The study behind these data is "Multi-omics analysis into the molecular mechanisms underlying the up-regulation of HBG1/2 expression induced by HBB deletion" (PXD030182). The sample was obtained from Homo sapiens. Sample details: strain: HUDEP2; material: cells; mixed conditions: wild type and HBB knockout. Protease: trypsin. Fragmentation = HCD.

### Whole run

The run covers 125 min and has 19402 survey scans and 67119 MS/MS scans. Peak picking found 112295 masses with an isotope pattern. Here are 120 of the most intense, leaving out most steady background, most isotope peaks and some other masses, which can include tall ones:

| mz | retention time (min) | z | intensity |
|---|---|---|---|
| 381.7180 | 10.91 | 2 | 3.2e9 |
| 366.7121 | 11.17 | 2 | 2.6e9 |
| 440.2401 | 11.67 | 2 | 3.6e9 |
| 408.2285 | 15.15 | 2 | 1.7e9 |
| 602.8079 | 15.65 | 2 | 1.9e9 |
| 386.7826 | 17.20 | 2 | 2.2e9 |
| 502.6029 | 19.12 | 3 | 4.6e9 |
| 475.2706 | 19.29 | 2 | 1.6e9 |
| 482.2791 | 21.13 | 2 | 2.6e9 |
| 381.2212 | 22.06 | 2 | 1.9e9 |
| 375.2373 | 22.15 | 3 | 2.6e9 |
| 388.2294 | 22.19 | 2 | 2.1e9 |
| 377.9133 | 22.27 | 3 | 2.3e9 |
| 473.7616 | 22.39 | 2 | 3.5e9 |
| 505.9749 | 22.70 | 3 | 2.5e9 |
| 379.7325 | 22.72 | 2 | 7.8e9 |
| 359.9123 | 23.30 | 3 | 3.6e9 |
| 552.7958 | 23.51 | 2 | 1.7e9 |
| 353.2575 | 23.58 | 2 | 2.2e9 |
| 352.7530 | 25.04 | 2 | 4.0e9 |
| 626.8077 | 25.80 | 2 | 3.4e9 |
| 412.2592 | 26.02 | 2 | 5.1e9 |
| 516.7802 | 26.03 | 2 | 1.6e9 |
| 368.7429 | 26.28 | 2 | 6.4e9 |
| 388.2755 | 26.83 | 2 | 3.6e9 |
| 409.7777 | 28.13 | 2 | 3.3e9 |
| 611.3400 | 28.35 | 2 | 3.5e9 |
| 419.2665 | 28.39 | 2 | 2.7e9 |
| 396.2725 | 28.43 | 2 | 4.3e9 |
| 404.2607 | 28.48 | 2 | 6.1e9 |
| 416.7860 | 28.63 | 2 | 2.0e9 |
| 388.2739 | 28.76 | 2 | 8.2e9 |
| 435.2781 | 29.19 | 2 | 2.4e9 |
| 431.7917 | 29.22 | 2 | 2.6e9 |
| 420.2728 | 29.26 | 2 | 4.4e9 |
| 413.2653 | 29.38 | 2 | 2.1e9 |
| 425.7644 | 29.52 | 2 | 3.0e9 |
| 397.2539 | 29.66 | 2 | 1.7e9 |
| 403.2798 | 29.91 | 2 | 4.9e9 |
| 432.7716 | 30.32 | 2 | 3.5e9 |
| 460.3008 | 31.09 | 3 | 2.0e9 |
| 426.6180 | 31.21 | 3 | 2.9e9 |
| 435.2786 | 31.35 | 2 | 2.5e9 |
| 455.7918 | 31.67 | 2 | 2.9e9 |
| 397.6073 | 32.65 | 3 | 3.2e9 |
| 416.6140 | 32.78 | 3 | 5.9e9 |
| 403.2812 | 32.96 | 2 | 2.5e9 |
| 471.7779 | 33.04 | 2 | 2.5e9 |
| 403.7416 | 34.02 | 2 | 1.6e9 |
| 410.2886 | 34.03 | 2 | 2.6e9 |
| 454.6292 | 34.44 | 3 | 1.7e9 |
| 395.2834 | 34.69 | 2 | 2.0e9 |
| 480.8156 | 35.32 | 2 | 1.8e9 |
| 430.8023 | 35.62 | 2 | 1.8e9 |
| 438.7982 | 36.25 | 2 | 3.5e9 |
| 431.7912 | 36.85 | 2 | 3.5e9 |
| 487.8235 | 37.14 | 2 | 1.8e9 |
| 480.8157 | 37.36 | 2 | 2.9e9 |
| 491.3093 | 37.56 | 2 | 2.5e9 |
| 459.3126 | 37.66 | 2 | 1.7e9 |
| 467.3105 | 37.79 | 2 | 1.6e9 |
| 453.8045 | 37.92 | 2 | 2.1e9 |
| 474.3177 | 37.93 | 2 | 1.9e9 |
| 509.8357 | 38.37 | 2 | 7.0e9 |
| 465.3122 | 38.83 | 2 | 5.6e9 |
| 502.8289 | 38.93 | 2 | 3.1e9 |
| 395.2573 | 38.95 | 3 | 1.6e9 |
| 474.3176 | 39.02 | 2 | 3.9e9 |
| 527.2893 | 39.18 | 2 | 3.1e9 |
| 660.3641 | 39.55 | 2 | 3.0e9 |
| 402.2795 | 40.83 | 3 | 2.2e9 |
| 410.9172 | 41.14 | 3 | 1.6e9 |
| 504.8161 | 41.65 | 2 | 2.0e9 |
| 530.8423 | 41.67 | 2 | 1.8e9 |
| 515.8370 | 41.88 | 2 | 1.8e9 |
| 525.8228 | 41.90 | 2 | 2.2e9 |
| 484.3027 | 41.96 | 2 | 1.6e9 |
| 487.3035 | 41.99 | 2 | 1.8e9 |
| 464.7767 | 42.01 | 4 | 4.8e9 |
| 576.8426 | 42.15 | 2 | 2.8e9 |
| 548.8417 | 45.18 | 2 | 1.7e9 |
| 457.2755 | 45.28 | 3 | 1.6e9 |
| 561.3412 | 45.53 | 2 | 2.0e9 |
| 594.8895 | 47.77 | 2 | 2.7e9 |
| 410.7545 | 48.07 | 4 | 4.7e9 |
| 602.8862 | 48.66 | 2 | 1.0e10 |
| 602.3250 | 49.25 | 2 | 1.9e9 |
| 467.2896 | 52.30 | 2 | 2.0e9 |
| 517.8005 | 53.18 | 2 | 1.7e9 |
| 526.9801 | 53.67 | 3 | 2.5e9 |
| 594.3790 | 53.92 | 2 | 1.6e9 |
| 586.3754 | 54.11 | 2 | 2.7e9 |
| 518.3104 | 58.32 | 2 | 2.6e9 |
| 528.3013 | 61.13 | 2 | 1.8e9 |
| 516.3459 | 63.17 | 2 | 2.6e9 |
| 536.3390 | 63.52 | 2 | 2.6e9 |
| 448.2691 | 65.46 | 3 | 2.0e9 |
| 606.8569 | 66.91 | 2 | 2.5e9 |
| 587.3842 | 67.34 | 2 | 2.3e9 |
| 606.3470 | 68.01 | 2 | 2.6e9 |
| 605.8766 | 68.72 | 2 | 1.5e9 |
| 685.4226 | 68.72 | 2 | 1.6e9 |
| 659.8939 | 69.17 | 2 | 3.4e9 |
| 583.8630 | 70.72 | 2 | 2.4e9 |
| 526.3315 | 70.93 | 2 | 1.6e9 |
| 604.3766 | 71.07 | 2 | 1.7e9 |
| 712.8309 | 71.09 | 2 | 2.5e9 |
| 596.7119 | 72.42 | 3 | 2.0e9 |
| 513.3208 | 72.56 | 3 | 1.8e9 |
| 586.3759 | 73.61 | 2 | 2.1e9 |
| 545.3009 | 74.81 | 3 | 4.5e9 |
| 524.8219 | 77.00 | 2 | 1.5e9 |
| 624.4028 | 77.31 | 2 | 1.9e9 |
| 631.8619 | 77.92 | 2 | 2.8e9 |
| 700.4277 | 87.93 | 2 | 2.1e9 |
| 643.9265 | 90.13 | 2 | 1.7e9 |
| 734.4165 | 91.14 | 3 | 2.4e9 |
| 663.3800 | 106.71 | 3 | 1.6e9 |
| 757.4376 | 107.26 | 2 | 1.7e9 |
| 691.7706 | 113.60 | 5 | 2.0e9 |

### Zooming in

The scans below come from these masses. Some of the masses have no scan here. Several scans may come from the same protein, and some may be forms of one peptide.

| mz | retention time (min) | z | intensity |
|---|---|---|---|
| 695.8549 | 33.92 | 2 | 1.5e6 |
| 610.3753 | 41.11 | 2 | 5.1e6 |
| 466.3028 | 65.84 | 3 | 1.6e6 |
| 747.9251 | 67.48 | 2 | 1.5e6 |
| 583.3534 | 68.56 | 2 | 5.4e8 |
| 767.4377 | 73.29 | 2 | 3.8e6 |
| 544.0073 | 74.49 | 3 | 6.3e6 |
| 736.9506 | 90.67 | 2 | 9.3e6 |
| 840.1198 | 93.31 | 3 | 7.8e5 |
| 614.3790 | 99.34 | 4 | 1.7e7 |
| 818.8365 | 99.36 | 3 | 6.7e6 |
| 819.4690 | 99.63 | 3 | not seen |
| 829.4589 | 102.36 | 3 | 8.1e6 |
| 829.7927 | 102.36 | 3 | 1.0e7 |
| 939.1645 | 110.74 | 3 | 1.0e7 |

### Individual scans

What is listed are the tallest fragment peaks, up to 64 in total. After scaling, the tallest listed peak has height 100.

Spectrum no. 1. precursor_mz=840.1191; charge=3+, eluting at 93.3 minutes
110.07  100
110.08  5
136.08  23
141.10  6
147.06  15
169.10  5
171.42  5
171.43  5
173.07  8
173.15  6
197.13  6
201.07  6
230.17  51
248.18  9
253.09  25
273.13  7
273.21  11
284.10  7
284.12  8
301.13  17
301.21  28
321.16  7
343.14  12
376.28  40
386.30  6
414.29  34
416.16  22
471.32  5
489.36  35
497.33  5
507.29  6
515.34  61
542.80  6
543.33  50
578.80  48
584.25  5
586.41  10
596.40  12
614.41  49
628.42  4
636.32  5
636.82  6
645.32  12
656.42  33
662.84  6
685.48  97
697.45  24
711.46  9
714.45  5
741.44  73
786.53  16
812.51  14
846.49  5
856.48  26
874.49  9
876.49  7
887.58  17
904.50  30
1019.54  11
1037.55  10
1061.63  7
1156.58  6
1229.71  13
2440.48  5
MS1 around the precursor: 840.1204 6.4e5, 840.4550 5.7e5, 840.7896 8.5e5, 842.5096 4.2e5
Hits:
1. [+229.1629]-AIELW[+31.9898]YHDPAC[+71.0371]TTPVLK[+229.1629], 40%
Source protein: Exportin-7 (XPO7, Q9UIA9), if the peptide is right
Ion assignments:
ion	m/z
immonium H	110.07
immonium Y	136.08
int. PA-CO	141.10
int. PA	169.10
int. PV	197.13
intact tag	230.17
int. HD	253.09
int. YH-CO	273.13
a1	273.21
int. DPA	284.12
int. YH	301.13
b1	301.21
int. PAC[+71.0371]	343.14
y1	376.28
a2	386.30
b2	414.29
int. YHD	416.16
y2	489.36
a3	515.34
b3	543.33
a4	628.42
b8-H2O 2+	636.32
b8-H2O 2+ isotope	636.82
b8 2+	645.32
b4	656.42
y4	685.48
y5	786.53
a5	846.49
b5-H2O	856.48
b5	874.49
y6	887.58
b6-H2O	1019.54
b6	1037.55
y7	1061.63
y9	1229.71

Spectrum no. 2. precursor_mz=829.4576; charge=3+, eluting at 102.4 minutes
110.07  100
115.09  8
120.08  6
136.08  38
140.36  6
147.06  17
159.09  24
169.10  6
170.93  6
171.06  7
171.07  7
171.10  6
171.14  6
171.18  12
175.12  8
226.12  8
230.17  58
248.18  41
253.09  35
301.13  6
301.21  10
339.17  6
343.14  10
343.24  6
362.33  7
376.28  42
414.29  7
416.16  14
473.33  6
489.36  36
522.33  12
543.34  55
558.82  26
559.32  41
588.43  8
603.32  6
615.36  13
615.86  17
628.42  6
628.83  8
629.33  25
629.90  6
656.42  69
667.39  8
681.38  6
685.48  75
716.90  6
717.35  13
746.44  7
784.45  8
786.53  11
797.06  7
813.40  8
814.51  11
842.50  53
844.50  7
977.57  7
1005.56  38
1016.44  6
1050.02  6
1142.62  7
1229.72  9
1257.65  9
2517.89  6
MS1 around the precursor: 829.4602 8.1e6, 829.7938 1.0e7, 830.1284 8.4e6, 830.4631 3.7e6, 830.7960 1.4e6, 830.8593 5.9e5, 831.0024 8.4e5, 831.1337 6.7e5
Hits:
1. [+229.1629]-AIELWYHDPAC[+71.0371]TTPVLK[+229.1629], 90%
Source protein: Exportin-7 (XPO7, Q9UIA9)
Ion assignments:
ion	m/z
immonium H	110.07
immonium Y	136.08
immonium W	159.09
int. PA	169.10
intact tag	230.17
int. HD	253.09
int. YH	301.13
b1	301.21
int. PAC[+71.0371]	343.14
y4 2+	343.24
y1	376.28
b2	414.29
int. YHD	416.16
y2	489.36
b3	543.34
y3	588.43
y9 2+	615.36
y9 2+ isotope	615.86
a4	628.42
b8 2+	629.33
b4	656.42
y4	685.48
y5	786.53
a5	814.51
b5	842.50
a6	977.57
b6	1005.56
b7	1142.62
y9	1229.72
b8	1257.65

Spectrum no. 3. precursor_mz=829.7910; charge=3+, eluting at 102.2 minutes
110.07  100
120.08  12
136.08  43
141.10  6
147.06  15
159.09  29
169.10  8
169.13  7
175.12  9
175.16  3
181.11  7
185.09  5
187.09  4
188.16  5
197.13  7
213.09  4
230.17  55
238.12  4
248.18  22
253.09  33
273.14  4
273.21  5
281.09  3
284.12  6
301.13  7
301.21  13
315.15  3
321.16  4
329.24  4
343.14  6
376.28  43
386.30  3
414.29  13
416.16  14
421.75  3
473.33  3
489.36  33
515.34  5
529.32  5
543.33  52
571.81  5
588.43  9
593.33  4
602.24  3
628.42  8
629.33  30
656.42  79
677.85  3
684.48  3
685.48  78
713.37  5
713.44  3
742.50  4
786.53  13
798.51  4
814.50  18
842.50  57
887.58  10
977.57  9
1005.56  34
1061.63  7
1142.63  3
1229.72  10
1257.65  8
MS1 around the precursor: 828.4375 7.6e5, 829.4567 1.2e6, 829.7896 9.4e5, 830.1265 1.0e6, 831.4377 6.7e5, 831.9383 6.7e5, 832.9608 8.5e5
Hits:
1. [+229.1629]-AIELWYHDPAC[+71.0371]TTPVLK[+229.1629] as its M+1 isotope, 90%
Source protein: Exportin-7 (XPO7, Q9UIA9)
Ion assignments:
ion	m/z
immonium H	110.07
immonium Y	136.08
int. PA-CO	141.10
immonium W	159.09
int. PA	169.10
int. PV-CO	169.13
int. DP-CO	185.09
int. PV	197.13
int. DP	213.09
intact tag	230.17
int. HD	253.09
int. YH-CO	273.14
a1	273.21
int. DPA	284.12
int. YH	301.13
b1	301.21
int. PAC[+71.0371]	343.14
y1	376.28
a2	386.30
b2	414.29
int. YHD	416.16
y2	489.36
a3	515.34
b3	543.33
b7 2+	571.81
y3	588.43
int. WYHD	602.24
a4	628.42
b8 2+	629.33
b4	656.42
b9 2+	677.85
y4	685.48
b10 2+	713.37
y5	786.53
a5	814.50
b5	842.50
y6	887.58
a6	977.57
b6	1005.56
y7	1061.63
b7	1142.63
y9	1229.72
b8	1257.65

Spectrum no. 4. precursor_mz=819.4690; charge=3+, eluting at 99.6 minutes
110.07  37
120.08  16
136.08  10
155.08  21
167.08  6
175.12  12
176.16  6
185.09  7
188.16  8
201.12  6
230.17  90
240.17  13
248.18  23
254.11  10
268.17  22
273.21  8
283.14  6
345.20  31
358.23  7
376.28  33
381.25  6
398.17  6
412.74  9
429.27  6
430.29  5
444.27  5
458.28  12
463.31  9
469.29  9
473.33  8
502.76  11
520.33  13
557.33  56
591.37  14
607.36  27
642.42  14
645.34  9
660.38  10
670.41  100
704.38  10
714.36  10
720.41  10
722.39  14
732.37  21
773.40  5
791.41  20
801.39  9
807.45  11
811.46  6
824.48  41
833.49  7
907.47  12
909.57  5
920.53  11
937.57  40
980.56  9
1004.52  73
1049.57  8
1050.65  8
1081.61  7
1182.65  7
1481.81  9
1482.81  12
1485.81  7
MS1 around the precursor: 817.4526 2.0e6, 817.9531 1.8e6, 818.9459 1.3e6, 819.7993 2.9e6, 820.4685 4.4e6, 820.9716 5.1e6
Hits:
1. [TMT6plex]-QAQIPGLLSTTLPGQDSGSK[TMT6plex], 90%
Source protein: BRD4-interacting chromatin-remodeling complex-associated protein-like (BICRAL, Q6AI39)
Ion assignments:
ion	m/z
int. PG	155.08
int. LS	201.12
intact tag	230.17
int. IPG	268.17
int. PGQ	283.14
b1	358.23
y1	376.28
int. IPGL	381.25
int. PGQD	398.17
b2	429.27
y2	463.31
y8 2+	502.76
y3	520.33
b3	557.33
y4	607.36
a4	642.42
b4	670.41
y5-H2O	704.38
y5	722.39
b6	824.48
y7	907.47
a7	909.57
b7	937.57
y8	1004.52
b8	1050.65

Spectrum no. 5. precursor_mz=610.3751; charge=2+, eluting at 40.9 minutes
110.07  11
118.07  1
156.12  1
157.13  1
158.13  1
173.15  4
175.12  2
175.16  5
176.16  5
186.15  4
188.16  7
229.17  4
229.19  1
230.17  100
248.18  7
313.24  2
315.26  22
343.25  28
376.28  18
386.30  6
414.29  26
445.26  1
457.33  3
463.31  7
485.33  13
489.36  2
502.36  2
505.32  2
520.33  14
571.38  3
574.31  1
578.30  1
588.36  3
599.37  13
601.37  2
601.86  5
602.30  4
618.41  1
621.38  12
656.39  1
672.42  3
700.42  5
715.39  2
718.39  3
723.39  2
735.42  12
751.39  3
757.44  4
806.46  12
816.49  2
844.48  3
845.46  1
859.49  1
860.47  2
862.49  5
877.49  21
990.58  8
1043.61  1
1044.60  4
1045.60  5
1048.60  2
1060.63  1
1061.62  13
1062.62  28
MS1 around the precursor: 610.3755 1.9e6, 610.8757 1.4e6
Hits:
1. [TMT6plex]-LAANTGSK[TMT6plex], 99%
Source protein: Dimethyladenosine transferase 1, mitochondrial (TFB1M, Q8WVM0)
Ion assignments:
ion	m/z
intact tag	230.17
a1	315.26
b1	343.25
y1	376.28
a2	386.30
b2	414.29
a3	457.33
y2	463.31
b3	485.33
y3	520.33
a4	571.38
b4	599.37
prec-H2O 2+	601.37
prec-NH3 2+	601.86
y4	621.38
a5	672.42
b5	700.42
y5-NH3	718.39
y5	735.42
b6	757.44
y6	806.46
y7-H2O	859.49
y7-NH3	860.47
y7	877.49

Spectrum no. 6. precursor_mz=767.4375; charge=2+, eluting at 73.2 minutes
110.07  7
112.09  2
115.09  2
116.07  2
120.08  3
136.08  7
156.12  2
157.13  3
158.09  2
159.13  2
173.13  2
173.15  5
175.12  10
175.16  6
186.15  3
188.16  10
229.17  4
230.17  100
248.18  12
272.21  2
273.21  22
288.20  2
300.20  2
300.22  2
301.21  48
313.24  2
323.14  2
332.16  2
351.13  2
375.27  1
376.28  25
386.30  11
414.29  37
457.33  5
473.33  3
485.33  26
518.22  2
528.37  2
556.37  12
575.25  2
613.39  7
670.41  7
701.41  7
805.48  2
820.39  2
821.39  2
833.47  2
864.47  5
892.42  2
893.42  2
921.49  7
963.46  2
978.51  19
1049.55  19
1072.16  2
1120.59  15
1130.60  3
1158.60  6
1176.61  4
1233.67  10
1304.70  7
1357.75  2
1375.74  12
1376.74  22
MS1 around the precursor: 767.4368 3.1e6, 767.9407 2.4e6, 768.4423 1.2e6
Hits:
1. [TMT6plex]-ALAAGGYD[Dehydrated]VEK[TMT6plex], 60%
2. [TMT6plex]-ALAAGGYDVE[Dehydrated]K[TMT6plex], 30%
Source protein: Histone H1.5 (H1-5, P16401)
Ion assignments (first sequence):
ion	m/z
immonium Y	136.08
intact tag	230.17
a1	273.21
b1	301.21
y1	376.28
a2	386.30
b2	414.29
a3	457.33
b3	485.33
a4	528.37
b4	556.37
b5	613.39
b6	670.41
y4	701.41
a7	805.48
b7	833.47
y5	864.47
y6	921.49
y7	978.51
y8	1049.55
y9	1120.59
a10	1130.60
b10	1158.60
y10	1233.67

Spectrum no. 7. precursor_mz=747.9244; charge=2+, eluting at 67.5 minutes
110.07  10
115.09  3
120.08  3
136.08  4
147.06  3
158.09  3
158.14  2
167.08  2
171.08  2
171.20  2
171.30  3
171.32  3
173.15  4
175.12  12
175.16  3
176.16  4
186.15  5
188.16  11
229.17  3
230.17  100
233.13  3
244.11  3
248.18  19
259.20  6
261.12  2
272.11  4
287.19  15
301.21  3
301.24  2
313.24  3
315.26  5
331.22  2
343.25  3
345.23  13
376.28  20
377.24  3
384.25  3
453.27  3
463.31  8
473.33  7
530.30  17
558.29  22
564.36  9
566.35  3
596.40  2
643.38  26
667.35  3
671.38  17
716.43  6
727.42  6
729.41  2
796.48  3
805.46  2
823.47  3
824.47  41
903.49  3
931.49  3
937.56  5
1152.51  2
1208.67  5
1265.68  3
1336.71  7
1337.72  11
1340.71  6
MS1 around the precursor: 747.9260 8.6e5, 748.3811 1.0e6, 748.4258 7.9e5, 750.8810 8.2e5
Hits:
1. [+229.1629]-GPC[+71.0371]LPYTSK[+229.1629], 90%
Source protein: Dymeclin (DYM, Q7RTS9)
Ion assignments:
ion	m/z
immonium Y	136.08
intact tag	230.17
a1	259.20
b1	287.19
y1	376.28
b2	384.25
y2	463.31
a3	530.30
b3	558.29
y3	564.36
a4	643.38
b4	671.38
y4	727.42
y5	824.47
b6	931.49
y6	937.56
y8	1208.67

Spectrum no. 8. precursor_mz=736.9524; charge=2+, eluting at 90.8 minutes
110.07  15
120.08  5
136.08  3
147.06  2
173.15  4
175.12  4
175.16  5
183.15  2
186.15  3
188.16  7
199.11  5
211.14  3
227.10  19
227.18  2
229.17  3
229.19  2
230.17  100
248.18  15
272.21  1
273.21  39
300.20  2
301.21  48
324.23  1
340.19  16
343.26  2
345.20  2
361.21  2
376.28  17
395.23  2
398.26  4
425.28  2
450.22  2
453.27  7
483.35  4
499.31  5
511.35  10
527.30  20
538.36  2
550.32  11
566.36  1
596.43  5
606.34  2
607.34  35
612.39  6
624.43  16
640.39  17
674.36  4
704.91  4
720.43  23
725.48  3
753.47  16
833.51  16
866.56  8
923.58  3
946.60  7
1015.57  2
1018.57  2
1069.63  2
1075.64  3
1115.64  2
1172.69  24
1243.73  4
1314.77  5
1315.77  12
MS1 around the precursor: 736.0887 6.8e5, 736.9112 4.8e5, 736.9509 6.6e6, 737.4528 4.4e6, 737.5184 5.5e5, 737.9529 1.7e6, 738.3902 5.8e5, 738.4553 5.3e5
Hits:
1. [+229.1629]-APEILLGC[+71.0371]K[+229.1629], 90%
Source protein: Cyclin-dependent kinase 2 (CDK2, P24941)
Ion assignments:
ion	m/z
int. PE-CO	199.11
int. PE	227.10
int. IL	227.18
intact tag	230.17
a1	273.21
b1	301.21
int. PEI	340.19
y1	376.28
b2	398.26
int. PEIL	453.27
a3	499.31
b3	527.30
y2	550.32
int. PEILL	566.36
y3	607.34
a4	612.39
b4	640.39
y4	720.43
a5	725.48
b5	753.47
y5	833.51
b6	866.56
b7	923.58
y6	946.60
y7	1075.64
y8	1172.69

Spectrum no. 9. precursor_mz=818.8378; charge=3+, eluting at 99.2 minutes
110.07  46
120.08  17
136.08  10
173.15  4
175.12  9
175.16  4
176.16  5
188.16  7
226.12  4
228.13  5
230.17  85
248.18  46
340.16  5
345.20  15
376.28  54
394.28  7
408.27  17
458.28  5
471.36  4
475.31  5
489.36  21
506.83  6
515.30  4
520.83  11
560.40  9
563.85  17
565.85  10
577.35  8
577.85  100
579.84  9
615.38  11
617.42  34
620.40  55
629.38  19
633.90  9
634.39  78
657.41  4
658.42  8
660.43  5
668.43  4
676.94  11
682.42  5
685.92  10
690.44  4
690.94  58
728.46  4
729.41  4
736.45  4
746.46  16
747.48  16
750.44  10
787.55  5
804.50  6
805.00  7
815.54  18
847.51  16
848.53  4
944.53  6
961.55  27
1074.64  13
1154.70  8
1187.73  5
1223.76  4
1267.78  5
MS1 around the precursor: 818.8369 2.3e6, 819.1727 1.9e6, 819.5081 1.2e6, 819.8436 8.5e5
Hits:
1. [TMT6plex]-DLK[TMT6plex]PQNLLINTEGAIK[TMT6plex], 99%
Source protein: Cyclin-dependent kinase 2 (CDK2, P24941)
Ion assignments:
ion	m/z
int. PQ	226.12
int. NL	228.13
intact tag	230.17
int. PQN	340.16
b1	345.20
y1	376.28
b3 2+	408.27
b2	458.28
y2	489.36
b5 2+	520.83
y3	560.40
b6 2+	577.85
y4	617.42
b7 2+	634.39
b8-NH3 2+	682.42
b8 2+	690.94
y5	746.46
b9 2+	747.48
a3	787.55
b10 2+	804.50
b10 2+ isotope	805.00
b3	815.54
y6	847.51
y7-NH3	944.53
y7	961.55
y8	1074.64
b6	1154.70
y9	1187.73
b7	1267.78

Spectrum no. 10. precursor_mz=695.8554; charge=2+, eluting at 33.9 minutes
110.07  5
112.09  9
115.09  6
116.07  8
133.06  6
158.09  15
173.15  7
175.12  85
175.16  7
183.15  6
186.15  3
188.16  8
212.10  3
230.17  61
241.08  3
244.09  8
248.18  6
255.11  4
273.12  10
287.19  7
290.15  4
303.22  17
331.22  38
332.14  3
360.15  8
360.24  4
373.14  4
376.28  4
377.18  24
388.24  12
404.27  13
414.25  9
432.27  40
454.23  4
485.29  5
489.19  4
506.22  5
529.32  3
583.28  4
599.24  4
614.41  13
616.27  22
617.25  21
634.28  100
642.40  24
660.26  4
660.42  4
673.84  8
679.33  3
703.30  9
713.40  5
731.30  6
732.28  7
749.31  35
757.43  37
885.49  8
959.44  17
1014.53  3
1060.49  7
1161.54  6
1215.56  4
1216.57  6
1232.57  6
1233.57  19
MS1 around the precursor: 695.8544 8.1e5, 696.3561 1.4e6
Hits:
1. [TMT6plex]-TTPLN[Deamidated]QESDR, 99%
Source protein: Exportin-7 (XPO7, Q9UIA9)
Ion assignments:
ion	m/z
immonium R-NH3	112.09
y1-NH3	158.09
y1	175.12
intact tag	230.17
int. N[Deamidated]Q	244.09
y2-NH3	273.12
y2	290.15
a1	303.22
b1	331.22
y3-NH3	360.15
int. N[Deamidated]QE	373.14
y3	377.18
a2	404.27
b2-H2O	414.25
b2	432.27
int. PLN[Deamidated]Q	454.23
y4-NH3	489.19
y4	506.22
b3	529.32
a4	614.41
y5-H2O	616.27
y5-NH3	617.25
y5	634.28
b4	642.40
y6-H2O	731.30
y6-NH3	732.28
y6	749.31
b5	757.43
b6	885.49
y8	959.44
b7	1014.53
y9	1060.49

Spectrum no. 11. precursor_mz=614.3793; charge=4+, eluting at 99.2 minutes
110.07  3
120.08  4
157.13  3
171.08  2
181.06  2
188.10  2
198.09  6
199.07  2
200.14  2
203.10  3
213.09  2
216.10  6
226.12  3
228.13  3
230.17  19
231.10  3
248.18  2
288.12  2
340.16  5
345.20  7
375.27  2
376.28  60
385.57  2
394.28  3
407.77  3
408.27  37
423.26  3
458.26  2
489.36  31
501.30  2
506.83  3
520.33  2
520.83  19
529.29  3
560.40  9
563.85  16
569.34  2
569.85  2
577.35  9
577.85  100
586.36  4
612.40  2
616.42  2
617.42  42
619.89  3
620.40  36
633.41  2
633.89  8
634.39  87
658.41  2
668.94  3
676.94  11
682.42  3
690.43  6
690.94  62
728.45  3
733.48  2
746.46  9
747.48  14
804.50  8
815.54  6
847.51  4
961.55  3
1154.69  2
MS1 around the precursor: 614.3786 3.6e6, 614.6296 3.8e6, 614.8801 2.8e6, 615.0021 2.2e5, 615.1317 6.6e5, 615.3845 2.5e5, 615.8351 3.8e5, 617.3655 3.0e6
Same neutral mass as scan 9, at another charge and at about the same time. The peaks in common include that scan's b10 2+, y1, y2, y3, y4, y5, y6 and y7.
Hits:
1. [TMT6plex]-DLK[TMT6plex]PQNLLINTEGAIK[TMT6plex], 99%
Source protein: Cyclin-dependent kinase 2 (CDK2, P24941)
Ion assignments:
ion	m/z
int. NT-CO	188.10
int. NT-H2O	198.09
int. NL-CO	200.14
int. TE-CO	203.10
int. TE-H2O	213.09
int. NT	216.10
int. PQ	226.12
int. NL	228.13
intact tag	230.17
int. TE	231.10
int. TEG	288.12
int. PQN	340.16
b1	345.20
y1	376.28
b3 2+	408.27
y2	489.36
b5 2+	520.83
y3	560.40
b6-NH3 2+	569.34
b6 2+	577.85
y4	617.42
b7 2+	634.39
b8-NH3 2+	682.42
b8 2+	690.94
y5-H2O	728.45
y5	746.46
b9 2+	747.48
b10 2+	804.50
b3	815.54
y6	847.51
y7	961.55
b6	1154.69

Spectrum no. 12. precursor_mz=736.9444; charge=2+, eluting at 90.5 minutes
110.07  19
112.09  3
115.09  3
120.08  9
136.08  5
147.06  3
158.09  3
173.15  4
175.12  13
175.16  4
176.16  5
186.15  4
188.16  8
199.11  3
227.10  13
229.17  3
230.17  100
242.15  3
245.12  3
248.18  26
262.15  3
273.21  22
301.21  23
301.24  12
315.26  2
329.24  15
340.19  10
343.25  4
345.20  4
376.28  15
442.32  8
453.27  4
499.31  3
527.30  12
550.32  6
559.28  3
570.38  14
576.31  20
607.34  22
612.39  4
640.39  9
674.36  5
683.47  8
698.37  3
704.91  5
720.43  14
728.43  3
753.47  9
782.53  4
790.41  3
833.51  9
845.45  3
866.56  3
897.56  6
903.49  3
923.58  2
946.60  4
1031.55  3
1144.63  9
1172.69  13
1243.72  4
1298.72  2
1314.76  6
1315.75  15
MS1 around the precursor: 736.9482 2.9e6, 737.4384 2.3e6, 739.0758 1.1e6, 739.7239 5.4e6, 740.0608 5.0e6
Same precursor as scan 8 and at about the same time. Recurring here: that scan's b7, y1, y2, y3, y4, y5, y6 and y8.
Hits:
1. [+229.1629]-APEILLGC[+71.0371]K[+229.1629], 90%
Source protein: Cyclin-dependent kinase 2 (CDK2, P24941)
Ion assignments:
ion	m/z
intact tag	230.17
a1	273.21
b1	301.21
int. PEI	340.19
y1	376.28
int. PEIL	453.27
a3	499.31
b3	527.30
y2	550.32
y3	607.34
a4	612.39
b4	640.39
y4	720.43
prec-NH3 2+	728.43
b5	753.47
y5	833.51
b6	866.56
b7	923.58
y6	946.60
y8	1172.69
Likely interfering peptide: [TMT6plex]-VLQIVDNTVSR [z=2] - y1 175.12, y2 262.15, b2 442.32, b3 570.38, y5 576.31, b4 683.47, b5 782.53, y7 790.41, b6 897.56, y8 903.49, y9 1031.55, y10 1144.63

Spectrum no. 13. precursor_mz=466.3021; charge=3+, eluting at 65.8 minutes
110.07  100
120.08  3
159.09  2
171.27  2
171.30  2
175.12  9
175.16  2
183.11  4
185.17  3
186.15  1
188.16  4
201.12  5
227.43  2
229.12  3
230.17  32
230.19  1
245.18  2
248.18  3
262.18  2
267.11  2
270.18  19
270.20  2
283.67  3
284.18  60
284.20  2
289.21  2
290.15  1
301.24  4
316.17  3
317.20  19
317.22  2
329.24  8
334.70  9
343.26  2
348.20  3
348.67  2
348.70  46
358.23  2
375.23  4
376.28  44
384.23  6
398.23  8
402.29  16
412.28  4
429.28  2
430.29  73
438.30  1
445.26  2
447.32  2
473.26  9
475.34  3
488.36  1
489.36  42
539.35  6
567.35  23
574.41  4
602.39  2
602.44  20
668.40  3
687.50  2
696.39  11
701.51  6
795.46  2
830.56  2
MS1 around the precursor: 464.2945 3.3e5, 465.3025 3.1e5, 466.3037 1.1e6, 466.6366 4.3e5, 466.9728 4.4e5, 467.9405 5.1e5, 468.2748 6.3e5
Hits:
1. [TMT6plex]-SIHEVILK[TMT6plex], 99%
Source protein: Dymeclin (DYM, Q7RTS9)
Ion assignments:
ion	m/z
immonium H	110.07
int. EV-CO	201.12
int. EV	229.12
intact tag	230.17
y2 2+	245.18
int. HE	267.11
b3 2+	284.18
a1	289.21
b1	317.20
b4 2+	348.70
y1	376.28
b5 2+	398.23
a2	402.29
b2-H2O	412.28
b2	430.29
y2	489.36
a3	539.35
b3	567.35
y3	602.44
a4	668.40
b4	696.39
y4	701.51
b5	795.46
y5	830.56

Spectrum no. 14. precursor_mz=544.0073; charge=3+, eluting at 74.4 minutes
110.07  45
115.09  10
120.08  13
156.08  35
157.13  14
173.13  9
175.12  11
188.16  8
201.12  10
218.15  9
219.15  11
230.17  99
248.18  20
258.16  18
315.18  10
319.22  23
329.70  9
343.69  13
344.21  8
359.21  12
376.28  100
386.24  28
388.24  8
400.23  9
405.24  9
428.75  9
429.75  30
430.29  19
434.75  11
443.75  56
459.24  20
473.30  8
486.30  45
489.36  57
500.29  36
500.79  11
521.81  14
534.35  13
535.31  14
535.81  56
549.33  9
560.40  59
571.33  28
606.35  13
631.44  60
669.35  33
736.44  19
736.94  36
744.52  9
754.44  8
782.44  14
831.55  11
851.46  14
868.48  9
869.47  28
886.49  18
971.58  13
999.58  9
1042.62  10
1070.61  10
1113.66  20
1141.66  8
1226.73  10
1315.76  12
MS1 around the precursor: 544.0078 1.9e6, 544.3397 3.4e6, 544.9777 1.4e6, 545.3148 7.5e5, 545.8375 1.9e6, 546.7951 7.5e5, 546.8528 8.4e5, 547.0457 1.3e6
Hits:
1. [TMT6plex]-ERNGLSLAALK[TMT6plex], 99%
Source protein: Histone H1.5 (H1-5, P16401)
Ion assignments:
ion	m/z
int. LS-CO	173.13
int. LS	201.12
intact tag	230.17
b2 2+	258.16
b3 2+	315.18
b4 2+	343.69
b1	359.21
y1	376.28
b5 2+	400.23
b6-H2O 2+	434.75
b6 2+	443.75
y2	489.36
b7 2+	500.29
b8 2+	535.81
y3	560.40
b9 2+	571.33
y4	631.44
b4-NH3	669.35
y5	744.52
b5-NH3	782.44
y6	831.55
b6-H2O	868.48
b6-NH3	869.47
b6	886.49
a7	971.58
b7	999.58
a8	1042.62
b8	1070.61
a9	1113.66
b9	1141.66

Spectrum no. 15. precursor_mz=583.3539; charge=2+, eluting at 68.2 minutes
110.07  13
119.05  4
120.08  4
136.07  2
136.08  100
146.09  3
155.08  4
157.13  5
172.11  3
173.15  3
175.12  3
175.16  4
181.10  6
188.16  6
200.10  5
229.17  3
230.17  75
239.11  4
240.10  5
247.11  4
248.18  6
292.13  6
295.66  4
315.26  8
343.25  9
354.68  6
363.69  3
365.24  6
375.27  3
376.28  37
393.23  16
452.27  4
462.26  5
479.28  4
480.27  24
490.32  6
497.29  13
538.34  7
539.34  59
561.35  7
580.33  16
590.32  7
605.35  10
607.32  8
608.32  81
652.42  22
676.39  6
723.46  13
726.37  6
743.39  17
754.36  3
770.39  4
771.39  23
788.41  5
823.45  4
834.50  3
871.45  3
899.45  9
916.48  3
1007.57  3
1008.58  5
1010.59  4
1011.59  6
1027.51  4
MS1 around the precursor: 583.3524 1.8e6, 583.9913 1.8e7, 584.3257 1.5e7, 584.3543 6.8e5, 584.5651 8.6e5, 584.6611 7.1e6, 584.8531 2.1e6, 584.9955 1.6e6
Hits: no peptide assigned

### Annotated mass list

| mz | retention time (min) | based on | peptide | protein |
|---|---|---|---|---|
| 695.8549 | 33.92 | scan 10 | [TMT6plex]-TTPLN[Deamidated]QESDR | XPO7 |
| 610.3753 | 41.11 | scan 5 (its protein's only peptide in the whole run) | [TMT6plex]-LAANTGSK[TMT6plex] | TFB1M (rests on one peptide) |
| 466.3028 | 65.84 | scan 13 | [TMT6plex]-SIHEVILK[TMT6plex] | DYM |
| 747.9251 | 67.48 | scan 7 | [+229.1629]-GPC[+71.0371]LPYTSK[+229.1629] | DYM |
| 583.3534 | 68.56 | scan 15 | unknown | - |
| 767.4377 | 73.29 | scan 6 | [TMT6plex]-ALAAGGYD[Dehydrated]VEK[TMT6plex] (site uncertain) | H1-5 |
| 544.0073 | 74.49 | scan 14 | [TMT6plex]-ERNGLSLAALK[TMT6plex] | H1-5 |
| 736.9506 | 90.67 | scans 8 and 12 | [+229.1629]-APEILLGC[+71.0371]K[+229.1629] | CDK2 |
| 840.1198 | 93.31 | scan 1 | [+229.1629]-AIELW[+31.9898]YHDPAC[+71.0371]TTPVLK[+229.1629] (only a guess) | XPO7, if the peptide is right |
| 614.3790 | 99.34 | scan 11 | [TMT6plex]-DLK[TMT6plex]PQNLLINTEGAIK[TMT6plex] | CDK2 |
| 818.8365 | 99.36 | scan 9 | [TMT6plex]-DLK[TMT6plex]PQNLLINTEGAIK[TMT6plex] | CDK2 |
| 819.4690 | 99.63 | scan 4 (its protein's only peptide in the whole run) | [TMT6plex]-QAQIPGLLSTTLPGQDSGSK[TMT6plex] | BICRAL (rests on one peptide) |
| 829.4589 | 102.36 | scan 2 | [+229.1629]-AIELWYHDPAC[+71.0371]TTPVLK[+229.1629] | XPO7 |
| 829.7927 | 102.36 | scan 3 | [+229.1629]-AIELWYHDPAC[+71.0371]TTPVLK[+229.1629] as its M+1 isotope | XPO7 |
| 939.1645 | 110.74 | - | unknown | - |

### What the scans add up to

- Scans 2, 3 and 10: 2 peptides of Exportin-7 (XPO7, Q9UIA9). These scans cover residues 757-773 and 958-967 of its 1087 residues. Scan 1 may belong here too.
- Scans 6 and 14: 2 peptides of Histone H1.5 (H1-5, P16401). These scans cover residues 56-66 and 68-78 of its 226 residues.
- Scans 7 and 13: 2 peptides of Dymeclin (DYM, Q7RTS9). These scans cover residues 205-213 and 413-420 of its 669 residues.
- Scans 8, 9, 11 and 12: 2 peptides of Cyclin-dependent kinase 2 (CDK2, P24941). These scans cover residues 127-142 and 170-178 of its 298 residues.